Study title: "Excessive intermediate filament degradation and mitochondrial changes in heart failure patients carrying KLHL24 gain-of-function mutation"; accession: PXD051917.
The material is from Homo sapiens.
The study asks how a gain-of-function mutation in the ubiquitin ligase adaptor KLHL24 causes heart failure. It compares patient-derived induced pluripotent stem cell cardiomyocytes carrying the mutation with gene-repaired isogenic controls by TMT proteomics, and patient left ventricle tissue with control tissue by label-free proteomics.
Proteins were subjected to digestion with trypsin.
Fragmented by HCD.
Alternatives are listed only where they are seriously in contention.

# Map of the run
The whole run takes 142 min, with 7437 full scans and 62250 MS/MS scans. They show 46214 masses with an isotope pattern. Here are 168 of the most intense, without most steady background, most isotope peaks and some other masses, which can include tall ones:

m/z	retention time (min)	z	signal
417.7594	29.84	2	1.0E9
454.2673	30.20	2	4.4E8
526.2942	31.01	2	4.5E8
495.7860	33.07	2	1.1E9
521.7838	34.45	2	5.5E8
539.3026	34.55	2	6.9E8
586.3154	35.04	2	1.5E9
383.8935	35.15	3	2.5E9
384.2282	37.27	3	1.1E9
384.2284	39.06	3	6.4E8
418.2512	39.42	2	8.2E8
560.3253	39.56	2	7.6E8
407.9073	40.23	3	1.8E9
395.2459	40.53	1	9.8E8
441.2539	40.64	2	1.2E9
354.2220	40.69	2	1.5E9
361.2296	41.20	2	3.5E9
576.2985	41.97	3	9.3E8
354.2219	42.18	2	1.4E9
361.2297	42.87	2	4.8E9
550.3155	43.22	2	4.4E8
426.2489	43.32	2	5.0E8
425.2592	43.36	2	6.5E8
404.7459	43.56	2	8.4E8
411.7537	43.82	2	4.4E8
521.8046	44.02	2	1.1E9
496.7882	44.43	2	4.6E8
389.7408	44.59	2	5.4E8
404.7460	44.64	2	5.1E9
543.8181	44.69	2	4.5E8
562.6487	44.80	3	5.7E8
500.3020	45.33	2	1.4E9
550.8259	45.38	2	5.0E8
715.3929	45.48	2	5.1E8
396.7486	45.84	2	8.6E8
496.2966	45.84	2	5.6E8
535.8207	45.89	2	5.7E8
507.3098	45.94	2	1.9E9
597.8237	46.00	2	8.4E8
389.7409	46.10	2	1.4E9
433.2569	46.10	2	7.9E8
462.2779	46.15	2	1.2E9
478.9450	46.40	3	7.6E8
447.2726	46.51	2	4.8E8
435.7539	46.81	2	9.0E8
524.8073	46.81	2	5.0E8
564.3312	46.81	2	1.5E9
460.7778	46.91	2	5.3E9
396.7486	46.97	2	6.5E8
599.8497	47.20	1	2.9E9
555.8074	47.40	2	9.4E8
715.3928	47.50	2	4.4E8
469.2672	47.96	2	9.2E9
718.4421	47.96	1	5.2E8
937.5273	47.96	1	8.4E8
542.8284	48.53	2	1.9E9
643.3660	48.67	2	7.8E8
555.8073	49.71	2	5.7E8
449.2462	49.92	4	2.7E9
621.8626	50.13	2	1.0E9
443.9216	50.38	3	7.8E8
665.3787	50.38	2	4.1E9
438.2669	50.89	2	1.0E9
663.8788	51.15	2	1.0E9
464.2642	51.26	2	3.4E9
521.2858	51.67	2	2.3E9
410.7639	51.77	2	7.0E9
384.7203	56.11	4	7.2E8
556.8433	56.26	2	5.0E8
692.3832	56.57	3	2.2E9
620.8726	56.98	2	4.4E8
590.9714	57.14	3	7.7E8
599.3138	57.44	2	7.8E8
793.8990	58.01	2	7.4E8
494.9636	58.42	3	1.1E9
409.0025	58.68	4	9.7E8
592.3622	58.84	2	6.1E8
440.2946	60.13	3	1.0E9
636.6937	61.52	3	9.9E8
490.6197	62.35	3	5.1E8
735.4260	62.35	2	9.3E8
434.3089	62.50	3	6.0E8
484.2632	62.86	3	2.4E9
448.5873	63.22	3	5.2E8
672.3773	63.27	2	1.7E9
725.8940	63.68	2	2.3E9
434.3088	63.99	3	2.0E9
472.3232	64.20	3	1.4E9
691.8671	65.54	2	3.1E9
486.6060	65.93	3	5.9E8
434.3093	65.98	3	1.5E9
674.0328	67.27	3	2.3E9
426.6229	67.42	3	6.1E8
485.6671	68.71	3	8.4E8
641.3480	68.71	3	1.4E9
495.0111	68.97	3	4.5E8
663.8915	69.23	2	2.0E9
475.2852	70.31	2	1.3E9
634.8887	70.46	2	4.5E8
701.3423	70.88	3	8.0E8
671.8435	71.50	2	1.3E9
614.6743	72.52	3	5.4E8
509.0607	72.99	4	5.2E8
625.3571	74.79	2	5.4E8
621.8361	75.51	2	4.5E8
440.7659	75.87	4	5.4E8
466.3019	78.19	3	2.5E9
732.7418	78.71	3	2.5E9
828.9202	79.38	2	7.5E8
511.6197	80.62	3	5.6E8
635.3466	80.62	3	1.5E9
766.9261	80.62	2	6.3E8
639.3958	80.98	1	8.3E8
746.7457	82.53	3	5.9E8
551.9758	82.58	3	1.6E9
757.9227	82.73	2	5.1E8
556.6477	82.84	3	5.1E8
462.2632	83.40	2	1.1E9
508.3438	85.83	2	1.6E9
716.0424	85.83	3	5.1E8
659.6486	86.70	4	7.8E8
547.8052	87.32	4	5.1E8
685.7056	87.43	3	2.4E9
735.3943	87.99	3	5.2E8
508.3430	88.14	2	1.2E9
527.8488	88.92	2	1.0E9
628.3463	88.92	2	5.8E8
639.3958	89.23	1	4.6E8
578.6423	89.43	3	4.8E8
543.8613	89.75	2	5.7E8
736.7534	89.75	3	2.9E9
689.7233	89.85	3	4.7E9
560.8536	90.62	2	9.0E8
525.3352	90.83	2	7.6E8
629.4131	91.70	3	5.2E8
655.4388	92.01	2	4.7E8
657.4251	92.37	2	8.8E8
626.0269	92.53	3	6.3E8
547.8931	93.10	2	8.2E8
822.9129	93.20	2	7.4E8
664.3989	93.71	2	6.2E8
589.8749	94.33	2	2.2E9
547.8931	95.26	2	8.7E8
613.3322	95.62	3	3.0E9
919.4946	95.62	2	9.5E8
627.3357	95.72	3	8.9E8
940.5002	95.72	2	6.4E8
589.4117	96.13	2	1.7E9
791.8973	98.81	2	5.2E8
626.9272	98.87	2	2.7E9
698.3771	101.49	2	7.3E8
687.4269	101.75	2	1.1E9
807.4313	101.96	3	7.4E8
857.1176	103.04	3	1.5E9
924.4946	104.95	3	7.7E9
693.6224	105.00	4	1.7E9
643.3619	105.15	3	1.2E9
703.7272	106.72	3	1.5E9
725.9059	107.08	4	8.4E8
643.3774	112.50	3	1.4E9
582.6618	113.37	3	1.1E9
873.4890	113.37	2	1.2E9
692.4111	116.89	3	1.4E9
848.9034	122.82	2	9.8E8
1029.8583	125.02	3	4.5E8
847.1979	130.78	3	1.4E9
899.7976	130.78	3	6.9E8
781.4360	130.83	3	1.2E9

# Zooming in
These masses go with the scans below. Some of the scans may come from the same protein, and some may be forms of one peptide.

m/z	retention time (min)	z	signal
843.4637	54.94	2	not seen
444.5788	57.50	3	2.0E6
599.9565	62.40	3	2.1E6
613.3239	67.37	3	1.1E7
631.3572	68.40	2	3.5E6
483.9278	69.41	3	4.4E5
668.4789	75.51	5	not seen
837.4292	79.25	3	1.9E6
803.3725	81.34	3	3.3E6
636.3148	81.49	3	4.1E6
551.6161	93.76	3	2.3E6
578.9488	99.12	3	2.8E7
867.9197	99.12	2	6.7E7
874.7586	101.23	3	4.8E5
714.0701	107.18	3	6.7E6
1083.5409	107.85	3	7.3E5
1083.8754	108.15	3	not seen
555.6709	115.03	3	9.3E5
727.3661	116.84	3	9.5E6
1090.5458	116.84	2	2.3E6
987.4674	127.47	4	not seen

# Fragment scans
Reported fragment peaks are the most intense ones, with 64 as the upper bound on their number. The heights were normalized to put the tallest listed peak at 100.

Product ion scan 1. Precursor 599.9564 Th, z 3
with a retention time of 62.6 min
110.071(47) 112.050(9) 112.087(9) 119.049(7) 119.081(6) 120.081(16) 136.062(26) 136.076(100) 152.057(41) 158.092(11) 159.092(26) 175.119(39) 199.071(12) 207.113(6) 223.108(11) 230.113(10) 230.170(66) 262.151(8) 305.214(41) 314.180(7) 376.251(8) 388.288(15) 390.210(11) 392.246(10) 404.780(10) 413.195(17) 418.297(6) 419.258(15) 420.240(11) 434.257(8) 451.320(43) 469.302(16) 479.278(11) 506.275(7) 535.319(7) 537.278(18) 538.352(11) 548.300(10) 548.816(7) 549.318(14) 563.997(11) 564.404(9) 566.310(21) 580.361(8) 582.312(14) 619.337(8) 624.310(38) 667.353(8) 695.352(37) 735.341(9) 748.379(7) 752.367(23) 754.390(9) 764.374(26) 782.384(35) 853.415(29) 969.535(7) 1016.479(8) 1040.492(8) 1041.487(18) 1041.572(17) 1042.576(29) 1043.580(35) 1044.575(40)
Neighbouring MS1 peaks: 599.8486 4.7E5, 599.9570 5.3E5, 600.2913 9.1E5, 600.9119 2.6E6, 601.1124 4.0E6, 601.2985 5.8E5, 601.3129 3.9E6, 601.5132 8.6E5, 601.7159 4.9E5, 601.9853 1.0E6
Suggested sequence: [TMTpro]-SSSESYTQSFQSR, 99%
From: Phosphatidylinositol 4-kinase type 2-alpha (PI4K2A, Q9BTU6)
Assignments: 136.08 (imm Y), 305.21 (whole tag), 175.12 (y1), 624.31 (y5), 695.35 (b4), 782.38 (b5), 853.42 (y7), 764.37 (b5-H2O), 752.37 (y6), 566.31 (b3), 537.28 (y4), 120.08 (imm F), 390.21 (y3), 479.28 (b2), 158.09 (y1-NH3), 548.30 (b3-H2O), 392.25 (b1), 754.39 (a5), 735.34 (y6-NH3), 112.09 (imm R-NH3), 667.35 (a4), 1016.48 (y8), 262.15 (y2)

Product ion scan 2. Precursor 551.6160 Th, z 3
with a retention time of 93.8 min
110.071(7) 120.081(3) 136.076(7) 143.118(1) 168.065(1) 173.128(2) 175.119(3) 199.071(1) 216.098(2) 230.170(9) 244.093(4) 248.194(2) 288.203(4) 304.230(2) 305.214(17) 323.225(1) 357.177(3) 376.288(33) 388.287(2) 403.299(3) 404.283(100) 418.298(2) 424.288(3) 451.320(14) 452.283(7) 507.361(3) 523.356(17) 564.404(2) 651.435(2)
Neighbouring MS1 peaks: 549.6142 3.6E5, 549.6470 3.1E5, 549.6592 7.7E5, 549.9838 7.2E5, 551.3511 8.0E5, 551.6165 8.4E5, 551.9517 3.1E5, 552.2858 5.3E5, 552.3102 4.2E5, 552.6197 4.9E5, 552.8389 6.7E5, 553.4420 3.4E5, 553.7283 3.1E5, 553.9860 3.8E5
Suggested sequence: unknown

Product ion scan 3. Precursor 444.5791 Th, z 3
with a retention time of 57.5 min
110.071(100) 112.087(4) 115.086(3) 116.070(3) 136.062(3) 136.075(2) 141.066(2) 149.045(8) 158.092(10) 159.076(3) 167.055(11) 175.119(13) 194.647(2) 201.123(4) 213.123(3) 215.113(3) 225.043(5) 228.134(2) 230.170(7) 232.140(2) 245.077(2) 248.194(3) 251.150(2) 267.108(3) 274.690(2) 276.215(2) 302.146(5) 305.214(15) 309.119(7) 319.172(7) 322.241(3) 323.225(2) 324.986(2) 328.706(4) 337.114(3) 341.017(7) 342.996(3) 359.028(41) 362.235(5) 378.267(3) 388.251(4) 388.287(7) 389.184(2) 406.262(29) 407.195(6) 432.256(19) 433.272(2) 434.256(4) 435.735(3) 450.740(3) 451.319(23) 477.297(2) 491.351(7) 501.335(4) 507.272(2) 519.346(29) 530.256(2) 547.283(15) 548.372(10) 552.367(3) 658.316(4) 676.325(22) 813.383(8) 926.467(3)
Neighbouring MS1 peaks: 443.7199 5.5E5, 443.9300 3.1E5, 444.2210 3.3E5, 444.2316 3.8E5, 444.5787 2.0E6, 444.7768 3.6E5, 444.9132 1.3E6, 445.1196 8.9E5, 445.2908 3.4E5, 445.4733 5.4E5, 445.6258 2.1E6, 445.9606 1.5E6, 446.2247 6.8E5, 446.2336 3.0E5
Suggested sequence: [TMTpro]-TLHEDLSGR, 99%
From: Protein phosphatase 1 regulatory subunit 21 (PPP1R21, Q6ZMI0)
Assignments: 110.07 (imm H), 406.26 (b1), 519.35 (b2), 676.33 (y6), 432.26 (y4), 305.21 (whole tag), 547.28 (y5), 175.12 (y1), 158.09 (y1-NH3), 813.38 (y7), 491.35 (a2), 319.17 (y3), 407.20 (y7 2+), 302.15 (y3-NH3), 658.32 (y6-H2O), 112.09 (imm R-NH3), 328.71 (b3 2+), 501.34 (b2-H2O), 201.12 (internal LS), 378.27 (a1), 267.11 (internal HE), 215.11 (y2-NH3), 926.47 (y8), 450.74 (b5 2+), 245.08 (internal ED), 232.14 (y2), 530.26 (y5-NH3), 251.15 (internal LH)

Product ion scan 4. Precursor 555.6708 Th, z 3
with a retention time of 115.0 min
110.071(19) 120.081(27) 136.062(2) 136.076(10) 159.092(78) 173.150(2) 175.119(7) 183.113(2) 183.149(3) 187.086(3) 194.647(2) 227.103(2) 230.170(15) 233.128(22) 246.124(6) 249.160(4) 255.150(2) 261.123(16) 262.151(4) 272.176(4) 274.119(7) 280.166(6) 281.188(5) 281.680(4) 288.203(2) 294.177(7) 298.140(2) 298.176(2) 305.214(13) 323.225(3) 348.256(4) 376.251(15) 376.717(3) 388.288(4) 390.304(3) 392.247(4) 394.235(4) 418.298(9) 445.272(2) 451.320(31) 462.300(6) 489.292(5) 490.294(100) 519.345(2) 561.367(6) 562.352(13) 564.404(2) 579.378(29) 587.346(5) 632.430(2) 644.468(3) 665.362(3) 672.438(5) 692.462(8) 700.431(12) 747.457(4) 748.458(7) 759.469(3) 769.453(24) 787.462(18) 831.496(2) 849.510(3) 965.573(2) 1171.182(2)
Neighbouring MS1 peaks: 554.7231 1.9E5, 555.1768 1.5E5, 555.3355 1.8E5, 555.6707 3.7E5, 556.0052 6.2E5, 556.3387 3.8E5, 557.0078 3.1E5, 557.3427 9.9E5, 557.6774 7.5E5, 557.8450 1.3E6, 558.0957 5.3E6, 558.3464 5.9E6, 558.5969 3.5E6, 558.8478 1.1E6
Suggested sequence: [TMTpro]-ANPLSWIQK[TMTpro], 99%
From: Disco-interacting protein 2 homolog A (DIP2A, Q14689)
Assignments: 490.29 (b2), 159.09 (imm W), 451.32 (y1), 579.38 (y2), 769.45 (b5-H2O), 787.46 (b5), 376.25 (b1), 562.35 (y2-NH3), 305.21 (whole tag), 700.43 (b4), 692.46 (y3), 274.12 (internal SW), 280.17 (internal PLS-H2O), 462.30 (a2), 561.37 (y2-H2O), 246.12 (internal SW-CO), 672.44 (a4), 587.35 (b3), 281.68 (y2-NH3 2+), 348.26 (a1), 759.47 (a5), 965.57 (y5), 298.18 (internal PLS)

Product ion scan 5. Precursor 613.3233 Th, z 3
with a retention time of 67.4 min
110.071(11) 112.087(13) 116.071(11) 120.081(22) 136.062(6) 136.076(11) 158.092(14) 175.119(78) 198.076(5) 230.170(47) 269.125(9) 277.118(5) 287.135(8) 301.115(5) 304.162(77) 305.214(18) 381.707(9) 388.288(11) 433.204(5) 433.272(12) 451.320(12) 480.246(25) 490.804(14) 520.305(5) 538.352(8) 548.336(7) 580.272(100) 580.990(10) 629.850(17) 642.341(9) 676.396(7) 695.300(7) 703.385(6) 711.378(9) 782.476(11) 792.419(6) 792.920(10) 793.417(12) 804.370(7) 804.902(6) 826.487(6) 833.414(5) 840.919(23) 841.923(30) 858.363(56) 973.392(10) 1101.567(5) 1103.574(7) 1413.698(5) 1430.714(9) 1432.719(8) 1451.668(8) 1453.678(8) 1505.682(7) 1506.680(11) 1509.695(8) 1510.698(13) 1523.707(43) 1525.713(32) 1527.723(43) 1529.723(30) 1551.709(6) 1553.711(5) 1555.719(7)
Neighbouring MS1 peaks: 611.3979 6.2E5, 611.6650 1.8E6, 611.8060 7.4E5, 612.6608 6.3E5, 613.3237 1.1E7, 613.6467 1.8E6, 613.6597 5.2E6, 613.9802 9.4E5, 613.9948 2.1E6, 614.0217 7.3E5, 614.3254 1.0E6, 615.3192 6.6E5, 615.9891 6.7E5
Suggested sequence: [TMTpro]-QK[TMTpro]DYDFEER, 99%
From: Zinc finger matrin-type protein 2 (ZMAT2, Q96NC0)
Assignments: 580.27 (y4), 175.12 (y1), 304.16 (y2), 858.36 (y6), 120.08 (imm F), 305.21 (whole tag), 629.85 (b5 2+), 490.80 (b3 2+), 158.09 (y1-NH3), 112.09 (imm R-NH3), 433.27 (b1), 136.08 (imm Y), 973.39 (y7), 287.14 (y2-NH3), 548.34 (internal K[TMTpro]D), 695.30 (y5), 703.39 (b6 2+), 277.12 (internal FE), 433.20 (y3)

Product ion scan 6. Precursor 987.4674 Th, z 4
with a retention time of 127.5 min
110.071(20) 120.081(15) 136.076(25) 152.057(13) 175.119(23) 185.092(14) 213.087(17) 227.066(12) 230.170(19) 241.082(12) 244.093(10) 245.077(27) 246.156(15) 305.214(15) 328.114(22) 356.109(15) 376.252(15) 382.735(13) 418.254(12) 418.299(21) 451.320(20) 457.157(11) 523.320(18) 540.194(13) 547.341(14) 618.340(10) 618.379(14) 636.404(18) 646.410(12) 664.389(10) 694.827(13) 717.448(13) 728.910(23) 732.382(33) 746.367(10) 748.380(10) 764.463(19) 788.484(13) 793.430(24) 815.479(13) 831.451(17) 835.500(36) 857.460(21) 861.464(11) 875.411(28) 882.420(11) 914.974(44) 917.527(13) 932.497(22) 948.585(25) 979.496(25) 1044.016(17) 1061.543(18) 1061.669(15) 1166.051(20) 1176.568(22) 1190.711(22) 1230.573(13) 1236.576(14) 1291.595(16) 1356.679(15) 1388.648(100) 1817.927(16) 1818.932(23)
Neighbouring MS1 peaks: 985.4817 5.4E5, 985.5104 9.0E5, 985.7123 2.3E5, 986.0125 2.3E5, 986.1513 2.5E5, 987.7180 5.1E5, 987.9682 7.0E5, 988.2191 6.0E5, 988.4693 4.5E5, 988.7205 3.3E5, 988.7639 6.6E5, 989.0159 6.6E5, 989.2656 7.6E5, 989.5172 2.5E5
Suggested sequence: [TMTpro]-AFLQAILEHEEQDEEEDEVPDDETVNQMIAR, 99%
From: Isoform 2 of SWI/SNF-related matrix-associated actin-dependent regulator of chromatin subfamily A member 4 (SMARCA4, P51532-2)
Assignments: 1388.65 (y12), 914.97 (b13 2+), 835.50 (b5), 732.38 (y6), 245.08 (internal DE), 979.50 (b14 2+), 948.59 (b6), 793.43 (b11 2+), 175.12 (y1), 728.91 (b10 2+), 932.50 (y8), 1176.57 (y10), 328.11 (internal PDD), 1190.71 (b8), 857.46 (b12 2+), 110.07 (imm H), 1166.05 (b17 2+), 764.46 (b4), 1061.54 (y9), 636.40 (b3), 523.32 (b2), 213.09 (internal PD), 831.45 (y7), 1044.02 (b15 2+), 1291.60 (y11), 120.08 (imm F), 1061.67 (b7), 246.16 (y2), 305.21 (whole tag), 376.25 (b1), 185.09 (internal PD-CO), 1230.57 (b18 2+), 694.83 (y12 2+), 227.07 (internal DE-H2O), 457.16 (internal PDDE), 244.09 (internal QD), 618.34 (y5), 664.39 (b9 2+)

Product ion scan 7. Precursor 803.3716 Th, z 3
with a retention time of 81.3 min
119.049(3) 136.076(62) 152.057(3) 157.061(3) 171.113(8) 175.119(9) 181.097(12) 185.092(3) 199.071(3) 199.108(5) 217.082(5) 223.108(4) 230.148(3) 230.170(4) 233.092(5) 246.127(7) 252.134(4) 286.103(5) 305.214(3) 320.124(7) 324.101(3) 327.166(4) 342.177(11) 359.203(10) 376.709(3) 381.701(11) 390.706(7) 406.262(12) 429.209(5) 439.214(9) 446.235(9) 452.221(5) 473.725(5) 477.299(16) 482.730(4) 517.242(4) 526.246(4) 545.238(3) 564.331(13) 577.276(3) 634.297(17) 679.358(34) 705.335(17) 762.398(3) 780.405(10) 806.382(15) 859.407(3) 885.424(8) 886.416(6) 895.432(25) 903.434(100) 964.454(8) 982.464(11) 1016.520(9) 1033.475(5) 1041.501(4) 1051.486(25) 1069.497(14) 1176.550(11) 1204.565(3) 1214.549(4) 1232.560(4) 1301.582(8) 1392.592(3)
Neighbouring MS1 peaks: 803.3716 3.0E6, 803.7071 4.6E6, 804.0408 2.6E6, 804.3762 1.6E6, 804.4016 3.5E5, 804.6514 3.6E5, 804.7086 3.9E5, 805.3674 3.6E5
Suggested sequence: [TMTpro]-TASDTDSSYC[Carbamidomethyl]IPTAGMSPSR, 99%
From: GRB2-associated-binding protein 1 (GAB1, Q13480)
Assignments: 903.43 (y9), 136.08 (imm Y), 679.36 (b4), 895.43 (b6), 1051.49 (b8-H2O), 634.30 (y6), 705.34 (y7), 477.30 (b2), 806.38 (y8), 1069.50 (b8), 564.33 (b3), 181.10 (internal PT-H2O), 406.26 (b1), 982.46 (b7), 342.18 (y3-NH3), 1176.55 (y11), 780.41 (b5), 359.20 (y3), 446.24 (y4), 1016.52 (y10), 175.12 (y1), 171.11 (internal PT-CO), 964.45 (b7-H2O), 885.42 (y9-H2O), 886.42 (y9-NH3), 199.11 (internal PT), 429.21 (y4-NH3), 217.08 (internal DT), 452.22 (y9 2+), 1232.56 (b9), 327.17 (internal PTAG), 1214.55 (b9-H2O), 1041.50 (a8), 199.07 (internal DT-H2O), 305.21 (whole tag), 324.10 (internal YC[Carbamidomethyl]), 1204.57 (a9), 577.28 (y5), 185.09 (internal SP), 762.40 (b5-H2O), 545.24 (internal PTAGMS), 1392.59 (b10)

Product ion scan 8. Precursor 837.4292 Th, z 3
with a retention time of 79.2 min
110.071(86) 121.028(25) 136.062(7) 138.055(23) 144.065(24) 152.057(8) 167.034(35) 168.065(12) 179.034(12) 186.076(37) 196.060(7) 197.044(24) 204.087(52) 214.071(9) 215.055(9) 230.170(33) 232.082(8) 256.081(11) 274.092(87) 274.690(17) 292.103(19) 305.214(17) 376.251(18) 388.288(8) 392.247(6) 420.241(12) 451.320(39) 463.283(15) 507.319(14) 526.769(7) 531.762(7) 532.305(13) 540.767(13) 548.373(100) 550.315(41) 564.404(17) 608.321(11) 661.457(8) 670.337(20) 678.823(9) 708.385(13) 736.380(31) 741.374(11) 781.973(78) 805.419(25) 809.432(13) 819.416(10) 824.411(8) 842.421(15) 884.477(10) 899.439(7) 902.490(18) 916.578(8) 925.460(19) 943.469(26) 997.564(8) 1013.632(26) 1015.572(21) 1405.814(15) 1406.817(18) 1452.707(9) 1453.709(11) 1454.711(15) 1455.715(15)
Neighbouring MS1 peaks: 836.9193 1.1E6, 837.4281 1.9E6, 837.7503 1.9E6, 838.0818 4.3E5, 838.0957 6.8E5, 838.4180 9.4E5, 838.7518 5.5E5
Suggested sequence: [TMTpro]-ASSPPGTLPK[TMTpro] and O-linked sugar of composition HexNAc1Hex1NeuAc2 (+947.323 Da), position not fixed by the fragments, 90%
From: Syndecan-3 (SDC3, O75056)
Assignments: 548.37 (y2), 274.09 (ox NeuAc-H2O), 781.97 (Y0 2+), 204.09 (ox HexNAc), 550.32 (b3), 451.32 (y1), 186.08 (ox HexNAc-H2O), 1013.63 (y7), 144.07 (ox HexNAc fragment), 138.06 (ox HexNAc fragment), 1015.57 (b8), 292.10 (ox NeuAc), 902.49 (b7), 376.25 (b1), 274.69 (y2 2+), 305.21 (whole tag), 463.28 (b2), 507.32 (y7 2+), 532.31 (b3-H2O), 168.07 (ox HexNAc-2H2O), 884.48 (b7-H2O), 916.58 (y6), 661.46 (y3), 997.56 (b8-H2O)

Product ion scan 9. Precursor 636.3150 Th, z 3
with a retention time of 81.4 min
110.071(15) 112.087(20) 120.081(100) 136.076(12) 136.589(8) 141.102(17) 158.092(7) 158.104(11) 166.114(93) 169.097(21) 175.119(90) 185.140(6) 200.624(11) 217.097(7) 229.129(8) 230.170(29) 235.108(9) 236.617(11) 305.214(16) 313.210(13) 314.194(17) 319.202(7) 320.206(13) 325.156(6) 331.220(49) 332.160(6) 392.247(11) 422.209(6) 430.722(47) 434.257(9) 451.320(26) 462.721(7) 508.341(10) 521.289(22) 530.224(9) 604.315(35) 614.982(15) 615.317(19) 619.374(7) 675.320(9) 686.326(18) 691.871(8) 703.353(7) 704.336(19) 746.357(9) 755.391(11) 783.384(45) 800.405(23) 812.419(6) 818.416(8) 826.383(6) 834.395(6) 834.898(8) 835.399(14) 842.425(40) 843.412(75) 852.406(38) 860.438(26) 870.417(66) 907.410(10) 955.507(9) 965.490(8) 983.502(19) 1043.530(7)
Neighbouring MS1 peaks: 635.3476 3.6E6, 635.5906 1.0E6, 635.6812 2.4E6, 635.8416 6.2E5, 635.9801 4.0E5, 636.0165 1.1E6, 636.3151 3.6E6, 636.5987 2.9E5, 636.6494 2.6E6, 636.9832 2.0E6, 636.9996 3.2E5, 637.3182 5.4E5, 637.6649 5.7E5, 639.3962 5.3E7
Suggested sequence: [TMTpro]-SEDFSLPAYM[Oxidation]DRR, 99%
From: Cytochrome c oxidase subunit 4 isoform 1, mitochondrial (COX4I1, P13073)
Assignments: 120.08 (imm F), 166.11 (y2 2+), 175.12 (y1), 870.42 (b5), 331.22 (y2), 430.72 (y7-CH4SO 2+), 783.38 (b4), 842.43 (a5), 852.41 (b5-H2O), 860.44 (y7-CH4SO), 521.29 (b2), 169.10 (internal PA), 112.09 (imm R-NH3), 983.50 (b6), 615.32 (precursor-CH4SO 3+ isotope), 314.19 (y2-NH3), 141.10 (internal PA-CO), 305.21 (whole tag), 614.98 (precursor-CH4SO 3+), 313.21 (y2-H2O), 136.08 (imm Y), 392.25 (b1), 755.39 (a4), 907.41 (y7-NH3), 235.11 (internal FS), 955.51 (a6), 965.49 (b6-H2O), 158.09 (y1-NH3), 217.10 (internal FS-H2O), 462.72 (y7 2+), 332.16 (internal PAY)

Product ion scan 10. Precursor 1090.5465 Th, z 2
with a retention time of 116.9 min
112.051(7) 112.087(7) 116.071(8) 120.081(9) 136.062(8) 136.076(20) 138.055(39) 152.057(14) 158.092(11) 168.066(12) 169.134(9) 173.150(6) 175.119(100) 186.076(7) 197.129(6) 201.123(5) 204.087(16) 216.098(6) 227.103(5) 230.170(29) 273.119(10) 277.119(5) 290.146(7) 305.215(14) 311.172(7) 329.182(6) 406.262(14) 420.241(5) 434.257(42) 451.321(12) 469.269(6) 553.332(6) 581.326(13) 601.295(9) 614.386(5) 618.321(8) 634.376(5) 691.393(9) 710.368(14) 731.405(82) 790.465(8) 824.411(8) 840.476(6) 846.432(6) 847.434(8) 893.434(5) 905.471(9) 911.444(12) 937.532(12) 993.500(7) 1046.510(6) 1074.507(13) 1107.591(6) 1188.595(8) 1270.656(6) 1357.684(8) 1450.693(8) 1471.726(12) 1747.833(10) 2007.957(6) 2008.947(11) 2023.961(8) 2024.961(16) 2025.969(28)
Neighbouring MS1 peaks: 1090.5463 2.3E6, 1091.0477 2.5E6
Suggested sequence: [TMTpro]-EFENSYIFDINTIDR, 99%
From: GRB2-associated-binding protein 1 (GAB1, Q13480)
Assignments: 175.12 (y1), 731.41 (y6), 434.26 (b1), 136.08 (imm Y), 406.26 (a1), 305.22 (whole tag), 710.37 (b3), 581.33 (b2), 1074.51 (b6), 911.44 (b5), 158.09 (y1-NH3), 273.12 (y2-NH3), 601.30 (y5-NH3), 120.08 (imm F), 618.32 (y5), 824.41 (b4), 993.50 (y8), 112.09 (imm R-NH3), 290.15 (y2), 311.17 (internal INT-H2O), 1046.51 (a6), 846.43 (y7), 216.10 (internal NT), 329.18 (internal INT), 553.33 (a2), 893.43 (b5-H2O), 277.12 (internal FE)

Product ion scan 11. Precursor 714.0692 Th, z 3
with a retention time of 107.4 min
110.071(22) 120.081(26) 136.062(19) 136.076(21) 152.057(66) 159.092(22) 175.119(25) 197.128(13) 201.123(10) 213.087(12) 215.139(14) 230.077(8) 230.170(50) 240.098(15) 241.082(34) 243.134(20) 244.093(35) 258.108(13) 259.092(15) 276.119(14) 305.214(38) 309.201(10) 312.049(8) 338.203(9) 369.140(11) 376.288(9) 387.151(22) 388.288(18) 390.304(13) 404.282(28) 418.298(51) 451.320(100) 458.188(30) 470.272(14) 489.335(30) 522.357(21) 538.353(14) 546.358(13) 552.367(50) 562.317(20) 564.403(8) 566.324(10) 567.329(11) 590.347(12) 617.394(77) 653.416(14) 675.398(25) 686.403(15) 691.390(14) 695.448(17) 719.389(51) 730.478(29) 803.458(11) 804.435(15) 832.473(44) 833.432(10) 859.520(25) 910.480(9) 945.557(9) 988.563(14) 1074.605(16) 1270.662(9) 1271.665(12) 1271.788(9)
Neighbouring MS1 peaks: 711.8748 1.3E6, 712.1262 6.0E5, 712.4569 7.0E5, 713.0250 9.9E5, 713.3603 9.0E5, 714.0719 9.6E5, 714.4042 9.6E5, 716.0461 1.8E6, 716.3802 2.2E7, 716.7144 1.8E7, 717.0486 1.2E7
Suggested sequence: [TMTpro]-IGDEILEINGETTK[TMTpro], 99%
From: Membrane-associated guanylate kinase, WW and PDZ domain-containing protein 1 (MAGI1, Q96QZ7)
Assignments: 451.32 (y1), 719.39 (b4), 418.30 (b1), 552.37 (y2), 832.47 (b5), 305.21 (whole tag), 1074.61 (b7), 691.39 (a4), 653.42 (y3), 390.30 (a1), 590.35 (b3), 945.56 (b6)

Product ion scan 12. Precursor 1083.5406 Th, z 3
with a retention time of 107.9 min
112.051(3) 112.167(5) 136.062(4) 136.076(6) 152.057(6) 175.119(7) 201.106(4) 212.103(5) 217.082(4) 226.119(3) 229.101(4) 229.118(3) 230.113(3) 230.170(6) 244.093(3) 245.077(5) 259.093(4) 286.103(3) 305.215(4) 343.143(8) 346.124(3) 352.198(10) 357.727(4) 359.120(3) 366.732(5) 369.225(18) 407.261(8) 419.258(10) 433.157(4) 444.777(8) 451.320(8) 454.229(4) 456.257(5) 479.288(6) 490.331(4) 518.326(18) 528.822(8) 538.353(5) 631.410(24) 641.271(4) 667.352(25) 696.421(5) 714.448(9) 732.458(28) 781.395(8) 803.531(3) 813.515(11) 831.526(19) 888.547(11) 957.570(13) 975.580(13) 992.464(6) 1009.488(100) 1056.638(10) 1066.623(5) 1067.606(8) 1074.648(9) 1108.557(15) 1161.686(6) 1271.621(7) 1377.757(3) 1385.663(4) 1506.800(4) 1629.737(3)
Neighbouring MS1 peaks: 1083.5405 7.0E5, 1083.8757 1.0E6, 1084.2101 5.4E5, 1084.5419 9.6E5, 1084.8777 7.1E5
Suggested sequence: [TMTpro]-NVLTVGSVSSEELDENYVPMNPNSPPR, 99%
From: GRB2-associated-binding protein 1 (GAB1, Q13480)
Assignments: 1009.49 (y9), 732.46 (b4), 667.35 (y6), 631.41 (b3), 831.53 (b5), 518.33 (b2), 369.23 (y3), 1108.56 (y10), 975.58 (b7), 957.57 (b7-H2O), 813.52 (b5-H2O), 888.55 (b6), 1056.64 (b8-H2O), 352.20 (y3-NH3), 419.26 (b1), 714.45 (b4-H2O), 1074.65 (b8), 781.40 (y7), 343.14 (internal PMN), 1271.62 (y11), 175.12 (y1), 136.08 (imm Y), 1161.69 (b9), 992.46 (y9-NH3), 456.26 (y4), 245.08 (internal DE), 212.10 (internal NP), 217.08 (internal SE), 1385.66 (y12), 259.09 (internal EE), 229.10 (internal PM), 433.16 (internal SSEE), 1506.80 (b12), 201.11 (internal PM-CO), 490.33 (a2), 641.27 (internal PMNPNS), 305.22 (whole tag), 1629.74 (y14), 359.12 (internal DEN), 229.12 (internal LD), 346.12 (internal SEE), 244.09 (internal EN), 803.53 (a5), 1377.76 (b11)

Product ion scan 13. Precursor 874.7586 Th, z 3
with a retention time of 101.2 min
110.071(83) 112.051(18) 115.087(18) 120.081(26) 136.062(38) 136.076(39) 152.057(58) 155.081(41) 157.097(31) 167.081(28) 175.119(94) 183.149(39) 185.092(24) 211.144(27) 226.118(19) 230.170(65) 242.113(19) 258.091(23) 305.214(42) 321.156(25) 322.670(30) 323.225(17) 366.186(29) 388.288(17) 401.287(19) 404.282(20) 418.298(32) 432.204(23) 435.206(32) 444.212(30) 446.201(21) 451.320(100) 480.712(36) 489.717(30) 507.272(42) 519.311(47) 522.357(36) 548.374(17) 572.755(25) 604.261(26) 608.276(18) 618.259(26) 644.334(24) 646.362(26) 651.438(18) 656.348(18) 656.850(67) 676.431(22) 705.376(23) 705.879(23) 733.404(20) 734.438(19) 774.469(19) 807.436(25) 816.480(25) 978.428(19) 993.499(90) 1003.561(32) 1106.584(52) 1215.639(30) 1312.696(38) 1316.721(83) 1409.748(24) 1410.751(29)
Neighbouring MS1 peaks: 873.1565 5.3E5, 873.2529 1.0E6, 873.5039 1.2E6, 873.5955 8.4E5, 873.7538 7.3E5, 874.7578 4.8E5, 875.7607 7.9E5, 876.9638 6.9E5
Suggested sequence: [TMTpro]-SDHSC[Carbamidomethyl]SPC[Carbamidomethyl]APIIGEYAGEVLR, 99%
From: Tetraspanin-13 (TSPAN13, O95857)
Assignments: 175.12 (y1), 993.50 (y9), 1316.72 (y12), 110.07 (imm H), 1106.58 (y10), 507.27 (b2), 305.21 (whole tag), 136.08 (imm Y), 480.71 (b6-H2O 2+), 489.72 (b6 2+), 322.67 (b3 2+), 366.19 (b4 2+), 618.26 (b8 2+), 807.44 (y7), 644.33 (b3), 446.20 (b5 2+), 978.43 (b6)

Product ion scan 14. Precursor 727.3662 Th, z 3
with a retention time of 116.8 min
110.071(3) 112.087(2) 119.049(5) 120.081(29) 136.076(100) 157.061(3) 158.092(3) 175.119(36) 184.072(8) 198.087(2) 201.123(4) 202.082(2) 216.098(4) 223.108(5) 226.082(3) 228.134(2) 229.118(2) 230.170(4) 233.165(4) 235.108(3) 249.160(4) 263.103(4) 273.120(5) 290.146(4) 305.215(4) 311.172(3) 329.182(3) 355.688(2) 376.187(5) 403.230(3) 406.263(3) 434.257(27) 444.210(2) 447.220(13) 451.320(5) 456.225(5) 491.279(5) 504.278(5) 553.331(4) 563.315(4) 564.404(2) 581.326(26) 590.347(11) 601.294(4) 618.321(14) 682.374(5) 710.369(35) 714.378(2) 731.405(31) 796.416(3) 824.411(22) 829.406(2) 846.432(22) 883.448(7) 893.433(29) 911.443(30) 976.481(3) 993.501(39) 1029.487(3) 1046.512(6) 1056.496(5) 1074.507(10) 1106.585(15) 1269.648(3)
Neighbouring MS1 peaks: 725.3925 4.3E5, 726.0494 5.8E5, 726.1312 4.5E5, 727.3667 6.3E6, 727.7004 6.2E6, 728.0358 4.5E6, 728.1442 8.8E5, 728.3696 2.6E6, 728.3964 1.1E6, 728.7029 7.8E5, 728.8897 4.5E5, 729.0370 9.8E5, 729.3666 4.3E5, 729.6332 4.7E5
Same neutral mass as scan 10, at another charge and at about the same time. The peaks in common include scan 10's b5, b6, y1, y2, y5, y6, y7 and y8.
Suggested sequence: [TMTpro]-EFENSYIFDINTIDR, 99%
From: GRB2-associated-binding protein 1 (GAB1, Q13480)
Assignments: 136.08 (imm Y), 993.50 (y8), 175.12 (y1), 710.37 (b3), 731.41 (y6), 911.44 (b5), 893.43 (b5-H2O), 120.08 (imm F), 434.26 (b1), 581.33 (b2), 846.43 (y7), 824.41 (b4), 1106.59 (y9), 618.32 (y5), 1074.51 (b6), 184.07 (internal NS-H2O), 883.45 (a5), 1046.51 (a6), 504.28 (y4), 273.12 (y2-NH3), 682.37 (a3), 1056.50 (b6-H2O), 376.19 (internal IFD), 601.29 (y5-NH3), 305.22 (whole tag), 290.15 (y2), 216.10 (internal NT), 553.33 (a2), 263.10 (internal FD), 201.12 (internal DI-CO), 563.32 (b2-H2O), 403.23 (y3), 329.18 (internal INT), 158.09 (y1-NH3), 311.17 (internal INT-H2O), 406.26 (a1), 796.42 (a4), 976.48 (y8-NH3), 1269.65 (y10), 235.11 (internal FD-CO), 829.41 (y7-NH3), 202.08 (internal NS), 228.13 (internal IN), 714.38 (y6-NH3), 229.12 (internal DI), 198.09 (internal NT-H2O), 112.09 (imm R-NH3), 444.21 (internal DINT)

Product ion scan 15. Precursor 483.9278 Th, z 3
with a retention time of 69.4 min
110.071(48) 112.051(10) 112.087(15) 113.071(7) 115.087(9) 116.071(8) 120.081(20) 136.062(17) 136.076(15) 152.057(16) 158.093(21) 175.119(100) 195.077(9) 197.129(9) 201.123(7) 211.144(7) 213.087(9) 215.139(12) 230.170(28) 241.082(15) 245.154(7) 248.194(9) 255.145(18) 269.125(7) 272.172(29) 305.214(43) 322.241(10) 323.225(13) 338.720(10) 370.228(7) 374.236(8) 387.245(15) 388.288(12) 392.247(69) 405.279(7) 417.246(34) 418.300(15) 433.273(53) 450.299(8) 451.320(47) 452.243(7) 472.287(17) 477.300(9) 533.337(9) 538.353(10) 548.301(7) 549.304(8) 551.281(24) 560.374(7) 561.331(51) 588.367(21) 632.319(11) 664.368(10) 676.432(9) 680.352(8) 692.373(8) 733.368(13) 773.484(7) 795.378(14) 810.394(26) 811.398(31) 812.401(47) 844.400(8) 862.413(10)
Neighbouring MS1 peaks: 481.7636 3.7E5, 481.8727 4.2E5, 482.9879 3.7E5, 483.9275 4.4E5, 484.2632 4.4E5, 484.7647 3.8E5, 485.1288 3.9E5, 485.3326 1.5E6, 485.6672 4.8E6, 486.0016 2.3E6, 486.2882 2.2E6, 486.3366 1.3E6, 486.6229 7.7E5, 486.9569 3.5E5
Suggested sequence: [TMTpro]-SPVETC[Carbamidomethyl]SIPR, 99%
From: GRB2-associated-binding protein 1 (GAB1, Q13480)
Assignments: 175.12 (y1), 392.25 (b1), 305.21 (whole tag), 272.17 (y2), 158.09 (y1-NH3), 588.37 (b3), 255.15 (y2-NH3), 472.29 (y4), 112.09 (imm R-NH3), 733.37 (y6), 632.32 (y5), 862.41 (y7), 844.40 (y7-H2O), 560.37 (a3)

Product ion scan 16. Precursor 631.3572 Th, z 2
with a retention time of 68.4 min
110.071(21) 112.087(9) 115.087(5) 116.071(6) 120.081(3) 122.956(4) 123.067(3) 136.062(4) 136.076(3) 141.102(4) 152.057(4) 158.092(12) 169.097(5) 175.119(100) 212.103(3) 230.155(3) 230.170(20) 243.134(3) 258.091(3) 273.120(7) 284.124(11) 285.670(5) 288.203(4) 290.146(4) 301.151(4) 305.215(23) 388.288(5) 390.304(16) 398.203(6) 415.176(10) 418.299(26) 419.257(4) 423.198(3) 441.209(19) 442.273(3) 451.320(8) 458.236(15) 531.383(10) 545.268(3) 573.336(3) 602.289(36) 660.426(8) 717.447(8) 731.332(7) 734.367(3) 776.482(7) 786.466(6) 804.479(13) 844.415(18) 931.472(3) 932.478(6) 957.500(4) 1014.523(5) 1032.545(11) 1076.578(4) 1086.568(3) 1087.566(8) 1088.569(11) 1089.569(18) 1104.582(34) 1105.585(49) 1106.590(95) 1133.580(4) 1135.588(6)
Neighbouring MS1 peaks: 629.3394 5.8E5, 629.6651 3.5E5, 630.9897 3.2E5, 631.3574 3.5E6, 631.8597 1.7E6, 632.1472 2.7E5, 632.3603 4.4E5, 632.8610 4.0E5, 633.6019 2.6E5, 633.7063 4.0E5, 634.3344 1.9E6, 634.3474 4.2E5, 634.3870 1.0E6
Suggested sequence: [TMTpro]-IIEGSPADR, 99%
From: Membrane-associated guanylate kinase, WW and PDZ domain-containing protein 1 (MAGI1, Q96QZ7)
Assignments: 175.12 (y1), 602.29 (y6), 418.30 (b1), 305.22 (whole tag), 441.21 (y4-NH3), 844.42 (y8), 390.30 (a1), 458.24 (y4), 804.48 (b5), 158.09 (y1-NH3), 284.12 (internal PAD), 531.38 (b2), 112.09 (imm R-NH3), 660.43 (b3), 717.45 (b4), 273.12 (y2-NH3), 731.33 (y7), 776.48 (a5), 786.47 (b5-H2O), 169.10 (internal PA), 141.10 (internal PA-CO), 290.15 (y2), 545.27 (y5), 243.13 (internal IE)

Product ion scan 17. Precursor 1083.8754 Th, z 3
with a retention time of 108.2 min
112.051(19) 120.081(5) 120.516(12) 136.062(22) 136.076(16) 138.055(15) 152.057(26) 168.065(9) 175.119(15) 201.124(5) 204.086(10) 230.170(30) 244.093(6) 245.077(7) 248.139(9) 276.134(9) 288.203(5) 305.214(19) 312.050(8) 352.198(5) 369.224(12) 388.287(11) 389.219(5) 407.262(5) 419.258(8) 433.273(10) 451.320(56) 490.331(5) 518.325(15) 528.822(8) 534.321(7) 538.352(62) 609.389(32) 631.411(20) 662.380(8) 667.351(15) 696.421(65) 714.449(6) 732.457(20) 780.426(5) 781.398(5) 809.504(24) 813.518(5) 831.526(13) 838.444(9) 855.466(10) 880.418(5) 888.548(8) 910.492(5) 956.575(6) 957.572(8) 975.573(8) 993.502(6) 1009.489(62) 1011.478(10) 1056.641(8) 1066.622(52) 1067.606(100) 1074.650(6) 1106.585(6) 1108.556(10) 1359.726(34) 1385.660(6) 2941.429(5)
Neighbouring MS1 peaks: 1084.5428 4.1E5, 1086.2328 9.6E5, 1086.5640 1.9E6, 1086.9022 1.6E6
Suggested sequence: [TMTpro]-NVLTVGSVSSEELDENYVPMNPNSPPR selected as M+1, 99%
From: GRB2-associated-binding protein 1 (GAB1, Q13480)
Assignments: 1009.49 (y9), 732.46 (b4), 631.41 (b3), 305.21 (whole tag), 136.08 (imm Y), 667.35 (y6), 518.33 (b2), 175.12 (y1), 831.53 (b5), 369.22 (y3), 1108.56 (y10), 1056.64 (b8-H2O), 957.57 (b7-H2O), 419.26 (b1), 975.57 (b7), 888.55 (b6), 1385.66 (y12), 1074.65 (b8), 714.45 (b4-H2O), 352.20 (y3-NH3), 490.33 (a2), 781.40 (y7), 813.52 (b5-H2O)

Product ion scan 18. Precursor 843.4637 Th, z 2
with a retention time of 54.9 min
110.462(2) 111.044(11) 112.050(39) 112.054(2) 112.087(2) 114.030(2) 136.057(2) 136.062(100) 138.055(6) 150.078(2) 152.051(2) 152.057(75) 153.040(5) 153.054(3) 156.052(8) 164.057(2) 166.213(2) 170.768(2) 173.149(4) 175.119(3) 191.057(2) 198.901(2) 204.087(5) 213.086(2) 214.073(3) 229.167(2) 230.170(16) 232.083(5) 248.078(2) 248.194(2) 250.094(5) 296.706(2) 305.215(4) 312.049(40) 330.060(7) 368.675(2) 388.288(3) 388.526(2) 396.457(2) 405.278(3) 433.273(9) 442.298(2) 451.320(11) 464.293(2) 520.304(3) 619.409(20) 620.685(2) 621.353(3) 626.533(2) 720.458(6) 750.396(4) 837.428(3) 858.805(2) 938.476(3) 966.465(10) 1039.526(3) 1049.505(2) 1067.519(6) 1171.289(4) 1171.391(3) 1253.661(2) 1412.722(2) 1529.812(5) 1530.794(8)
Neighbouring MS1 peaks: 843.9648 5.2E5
Suggested sequence: [TMTpro]-QSTESETPAK[TMTpro], 99%
From: GRB2-associated-binding protein 1 (GAB1, Q13480)
Assignments: 619.41 (y3), 451.32 (y1), 966.47 (b6), 433.27 (b1), 720.46 (y4), 1067.52 (b7), 305.22 (whole tag), 750.40 (b4), 837.43 (b5), 621.35 (b3), 405.28 (a1), 520.30 (b2), 1039.53 (a7), 938.48 (a6), 1049.51 (b7-H2O), 1253.66 (y9)

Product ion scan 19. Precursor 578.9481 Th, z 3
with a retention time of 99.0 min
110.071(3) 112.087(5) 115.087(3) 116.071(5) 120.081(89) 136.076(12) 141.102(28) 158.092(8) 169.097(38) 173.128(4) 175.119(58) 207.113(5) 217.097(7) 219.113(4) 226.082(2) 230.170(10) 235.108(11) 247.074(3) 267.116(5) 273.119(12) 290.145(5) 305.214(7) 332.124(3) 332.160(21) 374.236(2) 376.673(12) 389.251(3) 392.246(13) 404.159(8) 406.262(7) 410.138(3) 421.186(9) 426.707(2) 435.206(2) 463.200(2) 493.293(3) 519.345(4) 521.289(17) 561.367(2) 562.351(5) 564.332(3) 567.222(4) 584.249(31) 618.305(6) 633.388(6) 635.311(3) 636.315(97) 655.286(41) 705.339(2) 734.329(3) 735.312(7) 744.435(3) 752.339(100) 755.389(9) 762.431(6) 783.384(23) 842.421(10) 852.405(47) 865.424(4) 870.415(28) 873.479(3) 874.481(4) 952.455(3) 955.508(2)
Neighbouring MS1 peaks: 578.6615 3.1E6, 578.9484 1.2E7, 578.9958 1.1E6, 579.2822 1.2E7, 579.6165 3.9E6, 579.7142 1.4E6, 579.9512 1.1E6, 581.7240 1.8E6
Relative to scan 9, this peptide measures about 172.10 Da lighter. Shared peaks include scan 9's b1, b2, b4, b5 and y1. Moved by the same mass, divided by the ion's charge: that scan's y7 2+ to 376.67 (y6 2+ here).
Suggested sequence: [TMTpro]-SEDFSLPAYMDR, 99%
From: Cytochrome c oxidase subunit 4 isoform 1, mitochondrial (COX4I1, P13073)
Assignments: 752.34 (y6), 636.32 (b3), 120.08 (imm F), 175.12 (y1), 852.41 (b5-H2O), 655.29 (y5), 169.10 (internal PA), 584.25 (y4), 141.10 (internal PA-CO), 870.42 (b5), 783.38 (b4), 332.16 (internal PAY), 521.29 (b2), 392.25 (b1), 136.08 (imm Y), 273.12 (y2-NH3), 376.67 (y6 2+), 235.11 (internal FS), 842.42 (a5), 421.19 (y3), 755.39 (a4), 404.16 (y3-NH3), 158.09 (y1-NH3), 305.21 (whole tag), 217.10 (internal FS-H2O), 735.31 (y6-NH3), 618.31 (b3-H2O), 207.11 (internal FS-CO), 112.09 (imm R-NH3), 290.15 (y2), 567.22 (y4-NH3), 865.42 (y7), 952.46 (y8), 734.33 (y6-H2O), 410.14 (internal YMD), 247.07 (internal MD), 493.29 (a2), 463.20 (internal PAYM)

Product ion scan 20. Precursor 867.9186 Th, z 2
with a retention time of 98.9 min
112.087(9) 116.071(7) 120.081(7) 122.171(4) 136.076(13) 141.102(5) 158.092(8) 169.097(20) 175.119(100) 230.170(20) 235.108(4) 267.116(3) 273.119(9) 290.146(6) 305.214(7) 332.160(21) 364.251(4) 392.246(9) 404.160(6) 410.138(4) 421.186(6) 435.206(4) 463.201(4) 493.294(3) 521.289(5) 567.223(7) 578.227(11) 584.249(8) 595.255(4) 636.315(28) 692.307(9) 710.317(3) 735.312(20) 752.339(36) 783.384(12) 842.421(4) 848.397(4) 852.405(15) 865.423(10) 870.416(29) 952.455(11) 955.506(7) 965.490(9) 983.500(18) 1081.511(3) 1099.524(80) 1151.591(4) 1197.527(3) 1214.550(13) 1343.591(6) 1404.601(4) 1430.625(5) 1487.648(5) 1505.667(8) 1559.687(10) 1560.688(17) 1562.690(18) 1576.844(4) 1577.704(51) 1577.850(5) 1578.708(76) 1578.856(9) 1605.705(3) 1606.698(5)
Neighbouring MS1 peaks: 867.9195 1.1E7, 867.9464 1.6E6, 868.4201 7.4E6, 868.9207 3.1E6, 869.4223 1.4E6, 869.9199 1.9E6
The same neutral mass as scan 19, in a different charge state and at about the same time. The peaks in common include scan 19's b5, y1, y2, y3, y4, y6, y7 and y8.
Suggested sequence: [TMTpro]-SEDFSLPAYMDR, 99%
From: Cytochrome c oxidase subunit 4 isoform 1, mitochondrial (COX4I1, P13073)
Assignments: 175.12 (y1), 1099.52 (y9), 752.34 (y6), 870.42 (b5), 636.32 (b3), 332.16 (internal PAY), 735.31 (y6-NH3), 169.10 (internal PA), 983.50 (b6), 852.41 (b5-H2O), 1214.55 (y10), 136.08 (imm Y), 783.38 (b4), 578.23 (internal PAYMD), 952.46 (y8), 865.42 (y7), 392.25 (b1), 273.12 (y2-NH3), 112.09 (imm R-NH3), 965.49 (b6-H2O), 158.09 (y1-NH3), 584.25 (y4), 955.51 (a6), 305.21 (whole tag), 120.08 (imm F), 567.22 (y4-NH3), 404.16 (y3-NH3), 290.15 (y2), 421.19 (y3), 1343.59 (y11), 141.10 (internal PA-CO), 521.29 (b2), 848.40 (y7-NH3), 463.20 (internal PAYM), 410.14 (internal YMD), 842.42 (a5), 1151.59 (b8), 364.25 (a1), 235.11 (internal FS), 1197.53 (y10-NH3), 1081.51 (y9-H2O), 493.29 (a2)

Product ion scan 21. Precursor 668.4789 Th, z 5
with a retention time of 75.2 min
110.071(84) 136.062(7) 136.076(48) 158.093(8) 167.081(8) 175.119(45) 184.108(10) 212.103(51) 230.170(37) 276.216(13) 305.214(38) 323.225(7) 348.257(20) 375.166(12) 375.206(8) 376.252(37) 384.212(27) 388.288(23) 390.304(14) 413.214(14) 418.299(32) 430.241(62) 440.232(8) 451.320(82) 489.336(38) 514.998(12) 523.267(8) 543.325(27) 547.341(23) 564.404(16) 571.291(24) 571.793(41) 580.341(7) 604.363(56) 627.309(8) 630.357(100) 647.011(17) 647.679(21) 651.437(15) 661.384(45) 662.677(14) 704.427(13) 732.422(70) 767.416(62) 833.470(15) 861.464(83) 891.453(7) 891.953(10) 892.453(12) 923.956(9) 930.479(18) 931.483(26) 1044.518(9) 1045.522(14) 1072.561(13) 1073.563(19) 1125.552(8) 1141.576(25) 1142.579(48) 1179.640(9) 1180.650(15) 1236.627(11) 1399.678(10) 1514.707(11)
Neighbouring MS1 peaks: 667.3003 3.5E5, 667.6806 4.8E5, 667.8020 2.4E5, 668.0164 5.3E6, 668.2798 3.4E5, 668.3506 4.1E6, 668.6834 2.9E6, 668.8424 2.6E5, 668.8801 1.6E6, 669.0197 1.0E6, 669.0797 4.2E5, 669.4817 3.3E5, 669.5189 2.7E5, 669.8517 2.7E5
Suggested sequence: not identified

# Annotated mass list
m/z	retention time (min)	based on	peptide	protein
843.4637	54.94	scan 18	[TMTpro]-QSTESETPAK[TMTpro]	GAB1
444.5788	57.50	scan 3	[TMTpro]-TLHEDLSGR	PPP1R21
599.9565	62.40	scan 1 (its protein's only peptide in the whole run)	[TMTpro]-SSSESYTQSFQSR	PI4K2A (rests on one peptide)
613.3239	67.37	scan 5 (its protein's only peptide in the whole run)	[TMTpro]-QK[TMTpro]DYDFEER	ZMAT2 (rests on one peptide)
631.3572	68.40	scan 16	[TMTpro]-IIEGSPADR	MAGI1
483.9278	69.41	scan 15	[TMTpro]-SPVETC[Carbamidomethyl]SIPR	GAB1
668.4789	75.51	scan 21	unknown	-
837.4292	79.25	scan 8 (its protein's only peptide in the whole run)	[TMTpro]-ASSPPGTLPK[TMTpro] and O-linked sugar of composition HexNAc1Hex1NeuAc2 (+947.323 Da), position not fixed by the fragments	SDC3 (rests on one peptide)
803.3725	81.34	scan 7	[TMTpro]-TASDTDSSYC[Carbamidomethyl]IPTAGMSPSR	GAB1
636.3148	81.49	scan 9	[TMTpro]-SEDFSLPAYM[Oxidation]DRR	COX4I1
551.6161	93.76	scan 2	unknown	-
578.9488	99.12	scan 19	[TMTpro]-SEDFSLPAYMDR	COX4I1
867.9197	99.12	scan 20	[TMTpro]-SEDFSLPAYMDR	COX4I1
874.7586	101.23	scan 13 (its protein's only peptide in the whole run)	[TMTpro]-SDHSC[Carbamidomethyl]SPC[Carbamidomethyl]APIIGEYAGEVLR	TSPAN13 (rests on one peptide)
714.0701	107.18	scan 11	[TMTpro]-IGDEILEINGETTK[TMTpro]	MAGI1
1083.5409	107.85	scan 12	[TMTpro]-NVLTVGSVSSEELDENYVPMNPNSPPR	GAB1
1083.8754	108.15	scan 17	[TMTpro]-NVLTVGSVSSEELDENYVPMNPNSPPR selected as M+1	GAB1
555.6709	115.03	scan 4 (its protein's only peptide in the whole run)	[TMTpro]-ANPLSWIQK[TMTpro]	DIP2A (rests on one peptide)
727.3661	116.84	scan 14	[TMTpro]-EFENSYIFDINTIDR	GAB1
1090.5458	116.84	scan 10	[TMTpro]-EFENSYIFDINTIDR	GAB1
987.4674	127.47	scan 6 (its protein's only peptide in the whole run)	[TMTpro]-AFLQAILEHEEQDEEEDEVPDDETVNQMIAR	SMARCA4 (rests on one peptide)

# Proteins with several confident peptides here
- Scans 7, 10, 12, 14, 15, 17 and 18: 5 peptides of GRB2-associated-binding protein 1 (GAB1, Q13480). These scans cover residues 78-92, 355-384, 431-457 and 682-691 of its 694 residues.
- Scans 9, 19 and 20: 2 peptides of Cytochrome c oxidase subunit 4 isoform 1, mitochondrial (COX4I1, P13073). These scans cover residues 30-42 of its 169 residues.
- Scans 11 and 16: 2 peptides of Membrane-associated guanylate kinase, WW and PDZ domain-containing protein 1 (MAGI1, Q96QZ7). These scans cover residues 1041-1049 and 1195-1208 of its 1491 residues.